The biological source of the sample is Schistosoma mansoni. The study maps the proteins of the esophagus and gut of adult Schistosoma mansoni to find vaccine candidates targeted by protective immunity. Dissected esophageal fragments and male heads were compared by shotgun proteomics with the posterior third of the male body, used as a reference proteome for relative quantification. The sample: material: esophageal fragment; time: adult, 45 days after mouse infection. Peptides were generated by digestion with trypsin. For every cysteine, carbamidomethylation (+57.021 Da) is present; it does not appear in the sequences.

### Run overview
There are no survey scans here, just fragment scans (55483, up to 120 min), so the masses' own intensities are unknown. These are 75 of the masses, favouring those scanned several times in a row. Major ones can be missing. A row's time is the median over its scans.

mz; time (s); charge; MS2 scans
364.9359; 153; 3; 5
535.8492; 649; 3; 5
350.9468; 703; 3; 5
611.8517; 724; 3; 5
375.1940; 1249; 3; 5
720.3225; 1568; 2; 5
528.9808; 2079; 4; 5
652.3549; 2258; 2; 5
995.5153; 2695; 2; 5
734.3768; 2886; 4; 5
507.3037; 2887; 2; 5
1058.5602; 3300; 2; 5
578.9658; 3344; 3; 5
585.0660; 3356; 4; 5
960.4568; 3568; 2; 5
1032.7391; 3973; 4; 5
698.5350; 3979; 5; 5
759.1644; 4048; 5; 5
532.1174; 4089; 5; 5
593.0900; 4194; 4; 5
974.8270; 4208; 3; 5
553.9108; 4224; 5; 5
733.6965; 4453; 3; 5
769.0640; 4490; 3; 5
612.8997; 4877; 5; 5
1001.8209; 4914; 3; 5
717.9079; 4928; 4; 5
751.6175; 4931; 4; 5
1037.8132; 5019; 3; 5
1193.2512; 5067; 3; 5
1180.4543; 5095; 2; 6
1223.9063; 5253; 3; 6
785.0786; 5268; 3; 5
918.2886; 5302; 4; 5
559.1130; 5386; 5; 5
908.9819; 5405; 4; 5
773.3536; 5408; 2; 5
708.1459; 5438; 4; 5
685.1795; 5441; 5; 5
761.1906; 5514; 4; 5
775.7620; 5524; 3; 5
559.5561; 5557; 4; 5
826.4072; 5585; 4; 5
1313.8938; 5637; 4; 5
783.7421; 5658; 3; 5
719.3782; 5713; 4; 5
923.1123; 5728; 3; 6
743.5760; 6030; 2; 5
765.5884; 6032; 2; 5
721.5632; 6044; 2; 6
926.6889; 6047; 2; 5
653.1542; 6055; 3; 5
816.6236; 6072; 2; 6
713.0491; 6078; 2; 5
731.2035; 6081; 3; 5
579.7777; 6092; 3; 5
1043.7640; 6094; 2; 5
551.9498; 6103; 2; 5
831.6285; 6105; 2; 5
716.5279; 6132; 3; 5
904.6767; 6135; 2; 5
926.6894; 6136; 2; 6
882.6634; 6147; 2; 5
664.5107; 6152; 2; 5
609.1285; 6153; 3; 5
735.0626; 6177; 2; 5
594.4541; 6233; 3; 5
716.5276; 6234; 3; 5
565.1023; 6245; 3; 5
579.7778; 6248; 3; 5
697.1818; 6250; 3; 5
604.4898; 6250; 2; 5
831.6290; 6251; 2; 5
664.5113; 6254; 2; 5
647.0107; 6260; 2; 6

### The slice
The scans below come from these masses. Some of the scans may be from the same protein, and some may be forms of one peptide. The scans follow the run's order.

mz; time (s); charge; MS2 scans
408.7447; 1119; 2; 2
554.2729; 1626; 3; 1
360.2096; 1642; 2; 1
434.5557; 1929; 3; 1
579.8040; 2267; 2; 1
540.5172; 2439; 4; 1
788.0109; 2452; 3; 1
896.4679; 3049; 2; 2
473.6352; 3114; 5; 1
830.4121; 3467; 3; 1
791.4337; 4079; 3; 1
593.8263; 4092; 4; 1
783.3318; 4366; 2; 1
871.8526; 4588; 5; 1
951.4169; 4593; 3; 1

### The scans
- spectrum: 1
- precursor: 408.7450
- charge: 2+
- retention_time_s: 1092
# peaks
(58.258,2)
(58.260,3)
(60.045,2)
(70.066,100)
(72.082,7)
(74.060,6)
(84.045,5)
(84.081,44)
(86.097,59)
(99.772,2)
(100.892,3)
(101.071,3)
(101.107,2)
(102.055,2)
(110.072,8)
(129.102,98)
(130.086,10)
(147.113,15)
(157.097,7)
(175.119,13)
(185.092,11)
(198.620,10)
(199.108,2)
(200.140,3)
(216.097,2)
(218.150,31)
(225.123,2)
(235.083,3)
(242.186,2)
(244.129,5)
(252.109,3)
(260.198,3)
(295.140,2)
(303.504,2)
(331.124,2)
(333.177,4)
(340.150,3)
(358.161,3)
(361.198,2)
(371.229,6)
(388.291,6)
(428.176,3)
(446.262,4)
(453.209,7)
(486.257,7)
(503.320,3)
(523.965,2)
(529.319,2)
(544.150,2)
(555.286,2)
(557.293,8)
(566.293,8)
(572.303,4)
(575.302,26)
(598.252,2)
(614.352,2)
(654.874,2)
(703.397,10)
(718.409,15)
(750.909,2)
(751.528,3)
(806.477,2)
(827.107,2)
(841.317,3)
Fragment assignments: 84.045 (imm E-H2O); 84.081 (imm K-NH3); 86.097 (imm L/I); 101.107 (imm K); 102.055 (imm E); 129.102 (y1-H2O+); 130.086 (y1-NH3+); 147.113 (y1+); 200.140 (y2-H2O+); 218.150 (y2+); 242.186 (b2+); 333.177 (y3+); 340.150 (internal-ELD-H2O); 358.161 (internal-ELD); 371.229 (b3+); 446.262 (y4+); 486.257 (internal-KELD); 557.293 (y5-H2O+); 575.302 (y5+); 703.397 (y6+)
Candidate: IKELDAK
Match probability: 0.90

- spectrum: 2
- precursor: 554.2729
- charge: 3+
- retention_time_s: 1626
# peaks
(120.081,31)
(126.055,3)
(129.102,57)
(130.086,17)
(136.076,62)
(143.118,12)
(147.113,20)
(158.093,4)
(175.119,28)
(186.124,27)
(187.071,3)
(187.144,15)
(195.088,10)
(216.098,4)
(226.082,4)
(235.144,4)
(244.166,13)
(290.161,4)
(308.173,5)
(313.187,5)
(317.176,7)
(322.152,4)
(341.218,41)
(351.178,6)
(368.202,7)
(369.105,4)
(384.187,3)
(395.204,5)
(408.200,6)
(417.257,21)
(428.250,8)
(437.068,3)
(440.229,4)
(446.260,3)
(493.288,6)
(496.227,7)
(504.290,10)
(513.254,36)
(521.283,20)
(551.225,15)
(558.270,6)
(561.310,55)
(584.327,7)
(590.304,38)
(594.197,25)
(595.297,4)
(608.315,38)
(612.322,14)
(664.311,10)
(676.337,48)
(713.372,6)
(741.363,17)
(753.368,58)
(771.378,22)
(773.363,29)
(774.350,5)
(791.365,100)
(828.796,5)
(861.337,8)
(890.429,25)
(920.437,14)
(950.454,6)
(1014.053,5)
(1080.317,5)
Fragment assignments: 120.081 (imm F); 129.102 (y1-H2O+); 130.086 (y1-NH3+); 147.113 (y1+); 244.166 (y2+); 341.218 (y3+); 428.250 (y4+); 496.227 (b4-NH3+); 513.254 (b4+); 584.327 (a5+); 595.297 (b5-NH3+); 612.322 (b5+); 713.372 (a6+); 741.363 (b6+); 773.363 (y7+); 920.437 (y8+)
Candidate: QRNNVEFSEESPPK
Match probability: 0.90
From: CD36-like class B scavenger receptor (A0A3Q0KCC0)

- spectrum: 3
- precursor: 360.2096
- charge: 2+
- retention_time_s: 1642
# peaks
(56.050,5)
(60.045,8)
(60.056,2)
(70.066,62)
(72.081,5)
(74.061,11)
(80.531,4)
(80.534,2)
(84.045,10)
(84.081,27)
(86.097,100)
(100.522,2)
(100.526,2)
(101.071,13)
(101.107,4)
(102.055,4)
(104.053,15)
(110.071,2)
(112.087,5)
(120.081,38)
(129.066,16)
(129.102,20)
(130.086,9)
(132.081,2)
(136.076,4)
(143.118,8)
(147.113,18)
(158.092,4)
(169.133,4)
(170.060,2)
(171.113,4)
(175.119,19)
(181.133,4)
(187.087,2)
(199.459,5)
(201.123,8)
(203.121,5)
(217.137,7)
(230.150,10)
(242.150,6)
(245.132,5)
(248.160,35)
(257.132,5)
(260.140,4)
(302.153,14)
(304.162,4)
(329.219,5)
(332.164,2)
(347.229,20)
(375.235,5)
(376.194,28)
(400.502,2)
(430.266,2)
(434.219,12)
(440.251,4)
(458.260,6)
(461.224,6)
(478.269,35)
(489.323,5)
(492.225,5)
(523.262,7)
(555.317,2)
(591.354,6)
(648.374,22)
Fragment assignments: 72.081 (imm V); 74.061 (imm T); 84.081 (imm K-NH3); 86.097 (imm L/I); 101.071 (a2+); 101.107 (imm K); 104.053 (imm M); 129.066 (b2+); 129.102 (y1-H2O+); 130.086 (y1-NH3+); 143.118 (internal-GL-CO); 147.113 (y1+); 171.113 (internal-GL); 201.123 (internal-VT); 217.137 (internal-LM-CO); 230.150 (y2-H2O+); 242.150 (b3+); 245.132 (internal-LM); 248.160 (y2+); 302.153 (internal-GLM); 329.219 (y3-H2O+); 332.164 (internal-MVT); 347.229 (y3+); 478.269 (y4+); 591.354 (y5+); 648.374 (y6+)
Candidate: AGLMVTK
Match probability: 0.99
From: CD36-like class B scavenger receptor (A0A3Q0KCC0)
Probable co-eluting peptide: KISEPFSNR [z=3] - 175.119 (y1+); 376.194 (y3+); 458.260 (b4+); 523.262 (y4+); 555.317 (b5+)

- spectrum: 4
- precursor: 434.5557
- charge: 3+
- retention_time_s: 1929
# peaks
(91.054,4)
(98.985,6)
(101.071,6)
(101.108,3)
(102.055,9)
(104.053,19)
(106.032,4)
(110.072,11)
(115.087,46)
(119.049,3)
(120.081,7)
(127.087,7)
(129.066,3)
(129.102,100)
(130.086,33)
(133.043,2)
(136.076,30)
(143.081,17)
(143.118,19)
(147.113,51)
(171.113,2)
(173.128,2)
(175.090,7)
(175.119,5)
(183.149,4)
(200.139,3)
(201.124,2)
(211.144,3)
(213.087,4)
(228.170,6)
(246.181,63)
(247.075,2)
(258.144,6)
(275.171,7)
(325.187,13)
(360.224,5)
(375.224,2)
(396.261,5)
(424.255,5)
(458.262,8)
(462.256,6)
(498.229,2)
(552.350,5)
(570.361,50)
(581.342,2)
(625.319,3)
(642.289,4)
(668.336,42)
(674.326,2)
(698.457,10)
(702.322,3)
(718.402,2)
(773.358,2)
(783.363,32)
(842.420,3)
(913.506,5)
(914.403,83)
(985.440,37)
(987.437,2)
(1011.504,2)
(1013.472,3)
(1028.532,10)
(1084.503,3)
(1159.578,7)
Fragment assignments: 101.108 (imm K); 102.055 (imm E); 104.053 (imm M); 115.087 (a2+); 129.102 (y1-H2O+); 130.086 (y1-NH3+); 143.081 (b2+); 147.113 (y1+); 228.170 (y2-H2O+); 246.181 (y2+); 458.262 (y4+); 498.229 (internal-REPD); 913.506 (y8+); 1011.504 (y9-NH3+); 1028.532 (y9+); 1159.578 (y10+)
Candidate: AAMDGIREPDVK
Match probability: 0.99
From: CD36-like class B scavenger receptor (A0A3Q0KCC0)

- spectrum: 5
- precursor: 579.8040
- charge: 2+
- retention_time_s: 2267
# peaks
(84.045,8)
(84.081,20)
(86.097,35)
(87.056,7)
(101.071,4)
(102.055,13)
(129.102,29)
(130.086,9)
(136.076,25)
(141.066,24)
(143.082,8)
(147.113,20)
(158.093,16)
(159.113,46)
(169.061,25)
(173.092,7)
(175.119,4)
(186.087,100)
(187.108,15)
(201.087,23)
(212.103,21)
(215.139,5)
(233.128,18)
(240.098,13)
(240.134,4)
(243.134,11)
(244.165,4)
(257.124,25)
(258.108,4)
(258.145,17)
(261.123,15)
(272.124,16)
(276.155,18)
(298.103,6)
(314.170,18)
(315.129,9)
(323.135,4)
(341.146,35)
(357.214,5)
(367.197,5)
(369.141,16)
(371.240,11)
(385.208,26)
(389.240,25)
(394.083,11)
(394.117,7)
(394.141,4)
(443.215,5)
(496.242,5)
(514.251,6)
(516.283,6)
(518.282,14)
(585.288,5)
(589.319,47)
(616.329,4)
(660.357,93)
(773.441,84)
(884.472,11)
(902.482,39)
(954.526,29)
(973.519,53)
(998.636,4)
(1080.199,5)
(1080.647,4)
Fragment assignments: 84.045 (imm E-H2O); 84.081 (imm K-NH3); 86.097 (imm L/I); 87.056 (imm N); 102.055 (imm E); 129.102 (y1-H2O+); 130.086 (y1-NH3+); 143.082 (internal-AA); 147.113 (y1+); 158.093 (a2+); 169.061 (b2-NH3+); 173.092 (internal-AE-CO); 186.087 (b2+); 201.087 (internal-AE); 215.139 (internal-EL-CO); 240.098 (b3-NH3+); 243.134 (internal-EL); 257.124 (b3+); 258.145 (y2-H2O+); 272.124 (internal-AAE); 276.155 (y2+); 314.170 (internal-AEL); 315.129 (internal-NAE); 369.141 (b4-NH3+); 385.208 (internal-AELA); 389.240 (y3+); 443.215 (internal-AELE); 518.282 (y4+); 589.319 (y5+); 660.357 (y6+); 773.441 (y7+); 884.472 (y8-H2O+); 902.482 (y8+); 973.519 (y9+)
Candidate: ANAELAAELEK
Match probability: 0.99
From: FFD domain-containing protein (A0A5K4F8M9)

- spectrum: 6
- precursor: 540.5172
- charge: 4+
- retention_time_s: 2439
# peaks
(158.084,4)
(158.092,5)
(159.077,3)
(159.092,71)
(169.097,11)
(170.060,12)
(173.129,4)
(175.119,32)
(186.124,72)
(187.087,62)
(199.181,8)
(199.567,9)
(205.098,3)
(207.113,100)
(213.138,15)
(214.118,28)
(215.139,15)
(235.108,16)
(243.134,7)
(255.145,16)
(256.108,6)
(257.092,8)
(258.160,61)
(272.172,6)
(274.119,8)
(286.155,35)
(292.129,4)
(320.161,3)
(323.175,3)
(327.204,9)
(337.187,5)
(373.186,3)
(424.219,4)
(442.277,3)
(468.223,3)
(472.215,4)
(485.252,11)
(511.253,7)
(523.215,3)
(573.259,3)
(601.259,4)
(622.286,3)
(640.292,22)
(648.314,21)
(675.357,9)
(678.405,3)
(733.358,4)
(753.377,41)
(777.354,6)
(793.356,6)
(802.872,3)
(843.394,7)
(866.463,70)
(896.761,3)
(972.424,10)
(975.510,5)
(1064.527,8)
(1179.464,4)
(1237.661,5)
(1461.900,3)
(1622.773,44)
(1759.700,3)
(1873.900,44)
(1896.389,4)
Fragment assignments: 158.092 (y1-NH3+); 159.092 (imm W); 175.119 (y1+); 255.145 (y2-NH3+); 258.160 (a2+); 272.172 (y2+); 274.119 (internal-SFG-H2O); 286.155 (b2+); 292.129 (internal-SFG); 373.186 (b3+); 442.277 (y4+); 573.259 (b14+++); 640.292 (internal-PCERP); 678.405 (y6-NH3+); 1064.527 (y9-NH3+); 1237.661 (y10+); 1622.773 (y14-NH3+); 1873.900 (y16+)
Candidate: VWSFGTEDRPCERPVAPR
Match probability: 0.90
From: FFD domain-containing protein (A0A5K4F8M9)

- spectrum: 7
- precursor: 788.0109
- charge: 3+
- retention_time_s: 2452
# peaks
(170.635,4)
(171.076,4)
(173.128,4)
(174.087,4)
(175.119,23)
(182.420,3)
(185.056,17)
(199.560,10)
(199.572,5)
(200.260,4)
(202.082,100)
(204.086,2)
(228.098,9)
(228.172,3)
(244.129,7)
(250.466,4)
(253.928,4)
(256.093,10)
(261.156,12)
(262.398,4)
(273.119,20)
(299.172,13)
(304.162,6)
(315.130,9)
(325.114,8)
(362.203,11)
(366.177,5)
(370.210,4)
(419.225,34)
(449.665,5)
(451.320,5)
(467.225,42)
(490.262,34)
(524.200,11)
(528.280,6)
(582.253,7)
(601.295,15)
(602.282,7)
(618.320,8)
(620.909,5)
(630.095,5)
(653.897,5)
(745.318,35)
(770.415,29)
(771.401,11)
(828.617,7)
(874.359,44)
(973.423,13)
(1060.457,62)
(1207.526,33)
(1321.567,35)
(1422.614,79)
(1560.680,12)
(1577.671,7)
Fragment assignments: 174.087 (a2+); 175.119 (y1+); 185.056 (b2-NH3+); 202.082 (b2+); 256.093 (b3-NH3+); 273.119 (b3+); 304.162 (y2+); 467.225 (y3+); 582.253 (y4+); 745.318 (y5+); 874.359 (y6+); 973.423 (y7+); 1060.457 (y8+); 1207.526 (y9+); 1321.567 (y10+); 1422.614 (y11+)
Candidate: SNASTVNEHTNFSVEYDYER
Match probability: 0.99
From: FFD domain-containing protein (A0A5K4F8M9)

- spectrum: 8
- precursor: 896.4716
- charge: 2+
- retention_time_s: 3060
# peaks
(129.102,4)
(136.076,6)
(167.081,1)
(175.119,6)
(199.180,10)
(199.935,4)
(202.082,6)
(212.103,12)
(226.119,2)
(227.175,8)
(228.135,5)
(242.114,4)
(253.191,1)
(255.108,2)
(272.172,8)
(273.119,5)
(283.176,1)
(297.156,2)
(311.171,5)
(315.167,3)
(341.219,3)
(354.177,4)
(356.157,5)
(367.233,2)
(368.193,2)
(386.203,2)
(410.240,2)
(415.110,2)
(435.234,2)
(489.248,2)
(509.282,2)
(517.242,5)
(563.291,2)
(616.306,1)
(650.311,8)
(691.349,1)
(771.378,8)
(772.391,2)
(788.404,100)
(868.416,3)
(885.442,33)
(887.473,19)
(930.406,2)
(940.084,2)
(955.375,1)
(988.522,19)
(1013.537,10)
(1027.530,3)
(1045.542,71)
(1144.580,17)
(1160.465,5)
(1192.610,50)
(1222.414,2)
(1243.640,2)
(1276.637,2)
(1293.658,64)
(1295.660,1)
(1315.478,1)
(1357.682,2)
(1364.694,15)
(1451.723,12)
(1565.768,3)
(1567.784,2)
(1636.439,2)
Fragment assignments: 136.076 (imm Y); 175.119 (y1+); 199.180 (a2+); 202.082 (internal-NS); 226.119 (internal-PQ); 227.175 (b2+); 228.135 (internal-LN); 255.108 (internal-NSA-H2O); 272.172 (y2+); 273.119 (internal-NSA); 297.156 (internal-LNS-H2O); 315.167 (internal-LNS); 341.219 (b3+); 354.177 (internal-PQQ); 386.203 (internal-LNSA); 410.240 (b4-H2O+); 435.234 (y3+); 517.242 (internal-PQQY); 563.291 (y4+); 691.349 (y5+); 771.378 (y6-NH3+); 788.404 (y6+); 887.473 (y7+); 988.522 (y8+); 1027.530 (y9-H2O+); 1045.542 (y9+); 1192.610 (y10+); 1276.637 (y11-NH3+); 1293.658 (y11+); 1364.694 (y12+); 1451.723 (y13+); 1565.768 (y14+)
Candidate: LLNSATFGTVPQQYPR
Match probability: 0.99
From: FFD domain-containing protein (A0A5K4F8M9)

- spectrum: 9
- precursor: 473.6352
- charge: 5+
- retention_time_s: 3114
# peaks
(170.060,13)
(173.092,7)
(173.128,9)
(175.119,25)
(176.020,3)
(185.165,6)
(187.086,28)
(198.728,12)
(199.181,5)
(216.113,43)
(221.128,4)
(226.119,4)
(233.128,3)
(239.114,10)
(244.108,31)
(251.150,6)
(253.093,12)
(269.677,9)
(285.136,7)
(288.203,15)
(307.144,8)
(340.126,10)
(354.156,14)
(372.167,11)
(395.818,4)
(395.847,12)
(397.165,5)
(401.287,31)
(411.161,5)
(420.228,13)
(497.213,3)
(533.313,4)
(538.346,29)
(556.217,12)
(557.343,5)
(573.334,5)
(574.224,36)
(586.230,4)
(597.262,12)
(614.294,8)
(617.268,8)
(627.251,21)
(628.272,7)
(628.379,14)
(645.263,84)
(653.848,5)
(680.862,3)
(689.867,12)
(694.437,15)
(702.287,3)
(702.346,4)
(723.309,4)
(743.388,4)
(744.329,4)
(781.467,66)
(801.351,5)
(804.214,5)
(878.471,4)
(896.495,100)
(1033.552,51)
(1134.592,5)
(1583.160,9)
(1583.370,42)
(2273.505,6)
Fragment assignments: 173.092 (internal-AT); 175.119 (y1+); 216.113 (internal-GW-CO); 239.114 (internal-TH); 244.108 (internal-GW); 251.150 (internal-HL); 253.093 (internal-HD); 269.677 (y4++); 285.136 (internal-FH); 288.203 (y2+); 340.126 (internal-HSD); 354.156 (b3-H2O+); 372.167 (b3+); 401.287 (y3+); 411.161 (internal-HSDA); 538.346 (y4+); 556.217 (b5-H2O+); 574.224 (b5+); 617.268 (a6+); 627.251 (b6-H2O+); 645.263 (b6+); 653.848 (y12++); 694.437 (y6+); 744.329 (b7+); 781.467 (y7+); 801.351 (b8+); 896.495 (y8+); 1033.552 (y9+); 1134.592 (y10+)
Candidate: SFHSDAVGWATATHDSGVHLLR
Match probability: 0.99
From: CD36-like class B scavenger receptor (A0A3Q0KCC0)

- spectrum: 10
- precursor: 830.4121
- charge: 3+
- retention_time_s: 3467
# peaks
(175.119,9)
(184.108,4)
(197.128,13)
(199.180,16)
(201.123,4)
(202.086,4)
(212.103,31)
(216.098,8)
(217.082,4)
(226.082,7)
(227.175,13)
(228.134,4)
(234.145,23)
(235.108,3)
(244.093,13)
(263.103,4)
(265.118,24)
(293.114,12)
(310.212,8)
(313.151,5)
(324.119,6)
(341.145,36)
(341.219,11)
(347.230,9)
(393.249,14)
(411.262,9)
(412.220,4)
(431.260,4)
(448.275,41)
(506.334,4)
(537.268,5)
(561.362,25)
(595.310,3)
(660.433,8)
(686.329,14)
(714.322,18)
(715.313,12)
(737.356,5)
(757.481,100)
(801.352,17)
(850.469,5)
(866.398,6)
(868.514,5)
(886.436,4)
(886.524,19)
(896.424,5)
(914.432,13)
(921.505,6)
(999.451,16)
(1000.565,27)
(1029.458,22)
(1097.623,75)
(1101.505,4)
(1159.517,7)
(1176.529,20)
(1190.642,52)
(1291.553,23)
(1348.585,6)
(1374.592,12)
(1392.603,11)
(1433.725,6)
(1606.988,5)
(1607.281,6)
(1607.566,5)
Fragment assignments: 184.108 (internal-PN-CO); 197.128 (internal-PV); 201.123 (internal-SI); 212.103 (internal-PN); 216.098 (internal-NE-CO); 217.082 (internal-DT); 226.082 (internal-NE-H2O); 228.134 (internal-NL); 234.145 (y2+); 235.108 (internal-DF-CO); 244.093 (internal-NE); 263.103 (internal-DF); 265.118 (a2+); 293.114 (b2+); 310.212 (internal-PVI); 313.151 (internal-TPN); 341.145 (internal-PNE); 347.230 (y3+); 411.262 (internal-PVIT); 448.275 (y4+); 537.268 (internal-PNEPV); 561.362 (y5+); 660.433 (y6+); 686.329 (a6+); 714.322 (b6+); 757.481 (y7+); 801.352 (b7+); 868.514 (y8-H2O+); 886.436 (a8+); 886.524 (y8+); 896.424 (b8-H2O+); 914.432 (b8+); 1000.565 (y9+); 1029.458 (b9+); 1097.623 (y10+); 1159.517 (b10-NH3+); 1176.529 (b10+); 1291.553 (b11+); 1374.592 (b12-H2O+); 1392.603 (b12+)
Candidate: YEGNLHSIDFDTPNEPVITLSK
Match probability: 0.99
From: FFD domain-containing protein (A0A5K4F8M9)

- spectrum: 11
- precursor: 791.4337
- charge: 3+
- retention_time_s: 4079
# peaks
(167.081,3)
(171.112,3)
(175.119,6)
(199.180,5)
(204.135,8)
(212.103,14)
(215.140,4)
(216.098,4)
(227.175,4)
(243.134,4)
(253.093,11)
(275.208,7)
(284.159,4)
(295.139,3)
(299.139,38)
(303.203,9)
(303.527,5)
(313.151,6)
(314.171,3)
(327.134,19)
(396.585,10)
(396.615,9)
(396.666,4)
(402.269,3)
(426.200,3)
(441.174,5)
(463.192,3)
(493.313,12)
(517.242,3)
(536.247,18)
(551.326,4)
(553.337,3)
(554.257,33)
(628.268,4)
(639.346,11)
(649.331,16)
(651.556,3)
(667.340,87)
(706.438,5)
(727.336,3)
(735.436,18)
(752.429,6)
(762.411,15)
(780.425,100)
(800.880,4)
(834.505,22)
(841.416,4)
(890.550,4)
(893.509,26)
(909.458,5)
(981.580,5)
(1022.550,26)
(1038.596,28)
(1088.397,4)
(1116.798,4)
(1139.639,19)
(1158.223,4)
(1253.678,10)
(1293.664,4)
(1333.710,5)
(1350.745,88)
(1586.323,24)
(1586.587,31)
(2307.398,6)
Fragment assignments: 199.180 (internal-IL-CO); 212.103 (internal-PN); 215.140 (internal-TI); 216.098 (internal-NT); 227.175 (internal-IL); 243.134 (internal-IE); 253.093 (b2+); 275.208 (y2+); 295.139 (internal-PNT-H2O); 313.151 (internal-PNT); 314.171 (internal-LEA); 441.174 (b4+); 493.313 (y4+); 517.242 (internal-PNTGF); 536.247 (b5-H2O+); 554.257 (b5+); 639.346 (a6+); 649.331 (b6-H2O+); 667.340 (b6+); 735.436 (y6+); 752.429 (a7+); 762.411 (b7-H2O+); 780.425 (b7+); 834.505 (y7+); 893.509 (b8+); 981.580 (y8+); 1022.550 (b9+); 1038.596 (y9+); 1139.639 (y10+); 1253.678 (y11+); 1333.710 (y12-NH3+); 1350.745 (y12+)
Candidate: HDSTILLIEPNTGFVLEAFKK
Match probability: 0.99
From: CD36-like class B scavenger receptor (A0A3Q0KCC0)

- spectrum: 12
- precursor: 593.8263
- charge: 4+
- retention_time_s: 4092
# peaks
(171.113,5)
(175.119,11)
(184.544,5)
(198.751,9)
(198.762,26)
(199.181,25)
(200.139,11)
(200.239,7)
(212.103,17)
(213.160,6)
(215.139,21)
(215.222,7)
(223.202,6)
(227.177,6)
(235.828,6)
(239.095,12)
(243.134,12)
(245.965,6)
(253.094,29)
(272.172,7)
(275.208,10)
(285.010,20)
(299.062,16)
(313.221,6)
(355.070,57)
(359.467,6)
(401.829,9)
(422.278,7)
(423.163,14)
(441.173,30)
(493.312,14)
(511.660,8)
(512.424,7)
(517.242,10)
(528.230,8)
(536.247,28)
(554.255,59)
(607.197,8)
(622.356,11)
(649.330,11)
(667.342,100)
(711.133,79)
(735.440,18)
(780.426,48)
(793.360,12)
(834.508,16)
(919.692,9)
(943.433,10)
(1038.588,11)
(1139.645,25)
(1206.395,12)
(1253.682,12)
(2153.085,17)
The same neutral mass as scan 11, in a different charge state and at about the same time. The peaks in common include scan 11's b7+, y2+, y4+, y6+, y7+, y9+, y10+ and y11+.
Fragment assignments: 199.181 (internal-IL-CO); 212.103 (internal-PN); 213.160 (internal-VL); 215.139 (internal-TI); 227.177 (internal-IL); 243.134 (internal-IE); 253.094 (b2+); 275.208 (y2+); 422.278 (y3+); 423.163 (b4-H2O+); 441.173 (b4+); 493.312 (y4+); 517.242 (internal-PNTGF); 536.247 (b5-H2O+); 554.255 (b5+); 622.356 (y5+); 649.330 (b6-H2O+); 667.342 (b6+); 735.440 (y6+); 780.426 (b7+); 834.508 (y7+); 1038.588 (y9+); 1139.645 (y10+); 1253.682 (y11+)
Candidate: HDSTILLIEPNTGFVLEAFKK
Match probability: 0.99
From: CD36-like class B scavenger receptor (A0A3Q0KCC0)

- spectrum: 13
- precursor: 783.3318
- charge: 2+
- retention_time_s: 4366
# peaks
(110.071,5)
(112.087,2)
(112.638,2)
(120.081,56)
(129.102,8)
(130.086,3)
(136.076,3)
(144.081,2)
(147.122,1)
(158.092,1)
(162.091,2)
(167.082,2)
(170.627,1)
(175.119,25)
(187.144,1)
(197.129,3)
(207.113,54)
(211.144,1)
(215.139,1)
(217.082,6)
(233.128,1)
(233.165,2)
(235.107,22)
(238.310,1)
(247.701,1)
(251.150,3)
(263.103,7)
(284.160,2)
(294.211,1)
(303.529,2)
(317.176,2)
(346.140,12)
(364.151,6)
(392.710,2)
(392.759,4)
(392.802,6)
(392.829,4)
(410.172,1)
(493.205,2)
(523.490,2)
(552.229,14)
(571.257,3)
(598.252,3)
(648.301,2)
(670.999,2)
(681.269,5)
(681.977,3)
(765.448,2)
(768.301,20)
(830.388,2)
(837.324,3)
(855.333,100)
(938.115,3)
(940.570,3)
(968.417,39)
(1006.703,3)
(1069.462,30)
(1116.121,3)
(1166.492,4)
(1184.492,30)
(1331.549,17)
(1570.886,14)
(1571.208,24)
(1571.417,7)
Fragment assignments: 112.087 (imm R-NH3); 120.081 (imm F); 158.092 (y1-NH3+); 175.119 (y1+); 187.144 (internal-TI-CO); 197.129 (internal-TI-H2O); 207.113 (a2+); 215.139 (internal-TI); 217.082 (internal-DT); 235.107 (b2+); 263.103 (internal-FD); 346.140 (internal-FDT-H2O); 364.151 (internal-FDT); 410.172 (internal-FFD); 552.229 (y4+); 598.252 (b5+); 681.269 (y5+); 768.301 (y6+); 837.324 (y7-H2O+); 855.333 (y7+); 968.417 (y8+); 1069.462 (y9+); 1184.492 (y10+); 1331.549 (y11+)
Candidate: SFFDTISSEMMDR
Match probability: 0.99
From: FFD domain-containing protein (A0A5K4F8M9)

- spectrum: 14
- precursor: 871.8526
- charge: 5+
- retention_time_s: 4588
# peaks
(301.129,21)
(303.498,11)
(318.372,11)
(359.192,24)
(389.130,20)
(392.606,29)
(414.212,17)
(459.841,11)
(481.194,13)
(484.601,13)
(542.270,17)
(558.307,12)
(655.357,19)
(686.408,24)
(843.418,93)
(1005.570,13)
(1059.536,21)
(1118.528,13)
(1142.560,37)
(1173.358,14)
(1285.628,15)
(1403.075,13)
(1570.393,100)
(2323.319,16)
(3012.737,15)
Fragment assignments: no ion series assigned
Candidate: unknown

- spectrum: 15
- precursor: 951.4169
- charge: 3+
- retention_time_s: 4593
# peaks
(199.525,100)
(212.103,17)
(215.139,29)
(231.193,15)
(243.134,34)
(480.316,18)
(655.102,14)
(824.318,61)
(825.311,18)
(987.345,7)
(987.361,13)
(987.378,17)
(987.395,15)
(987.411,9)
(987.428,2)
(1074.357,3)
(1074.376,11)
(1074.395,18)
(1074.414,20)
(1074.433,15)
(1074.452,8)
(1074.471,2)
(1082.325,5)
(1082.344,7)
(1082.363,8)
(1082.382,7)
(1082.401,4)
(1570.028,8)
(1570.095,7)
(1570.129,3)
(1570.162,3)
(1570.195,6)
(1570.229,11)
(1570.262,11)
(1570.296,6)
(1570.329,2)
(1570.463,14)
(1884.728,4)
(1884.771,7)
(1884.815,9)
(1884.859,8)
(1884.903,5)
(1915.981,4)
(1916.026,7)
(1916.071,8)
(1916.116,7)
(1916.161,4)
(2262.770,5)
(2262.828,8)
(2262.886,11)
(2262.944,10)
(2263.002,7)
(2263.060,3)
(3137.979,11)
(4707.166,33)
Fragment assignments: 215.139 (a2+); 243.134 (b2+); 824.318 (y7+); 987.378 (y8+); 1074.414 (y9+)
Candidate: EIIWGYEDPLMSACLSYGTCDTDR
Match probability: 0.60
Lower-ranked matches: another sequence or form (confidence 0.40)
From: CD36-like class B scavenger receptor (A0A3Q0KCC0), if the peptide is right

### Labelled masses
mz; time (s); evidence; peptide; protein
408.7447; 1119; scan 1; IKELDAK; -
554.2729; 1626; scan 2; QRNNVEFSEESPPK; CD36-like class B scavenger receptor (A0A3Q0KCC0)
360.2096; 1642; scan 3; AGLMVTK; CD36-like class B scavenger receptor (A0A3Q0KCC0)
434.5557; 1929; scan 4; AAMDGIREPDVK; CD36-like class B scavenger receptor (A0A3Q0KCC0)
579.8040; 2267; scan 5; ANAELAAELEK; FFD domain-containing protein (A0A5K4F8M9)
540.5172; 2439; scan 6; VWSFGTEDRPCERPVAPR; FFD domain-containing protein (A0A5K4F8M9)
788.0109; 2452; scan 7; SNASTVNEHTNFSVEYDYER; FFD domain-containing protein (A0A5K4F8M9)
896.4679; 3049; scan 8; LLNSATFGTVPQQYPR; FFD domain-containing protein (A0A5K4F8M9)
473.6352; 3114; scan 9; SFHSDAVGWATATHDSGVHLLR; CD36-like class B scavenger receptor (A0A3Q0KCC0)
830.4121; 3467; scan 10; YEGNLHSIDFDTPNEPVITLSK; FFD domain-containing protein (A0A5K4F8M9)
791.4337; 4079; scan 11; HDSTILLIEPNTGFVLEAFKK; CD36-like class B scavenger receptor (A0A3Q0KCC0)
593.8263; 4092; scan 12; HDSTILLIEPNTGFVLEAFKK; CD36-like class B scavenger receptor (A0A3Q0KCC0)
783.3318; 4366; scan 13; SFFDTISSEMMDR; FFD domain-containing protein (A0A5K4F8M9)
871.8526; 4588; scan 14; unassigned; -
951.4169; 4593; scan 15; EIIWGYEDPLMSACLSYGTCDTDR (uncertain); CD36-like class B scavenger receptor (A0A3Q0KCC0), if the peptide is right

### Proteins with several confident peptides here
- Scans 2, 3, 4, 9, 11 and 12: 5 peptides of CD36-like class B scavenger receptor (A0A3Q0KCC0). These scans cover residues 100-113, 199-205, 276-297 and 363-395 of its 545 residues. Scan 15 may belong here too.
- Scans 5, 6, 7, 8, 10 and 13: 6 peptides of FFD domain-containing protein (A0A5K4F8M9). These scans cover residues 23-62, 307-337, 374-386 and 402-417 of its 470 residues.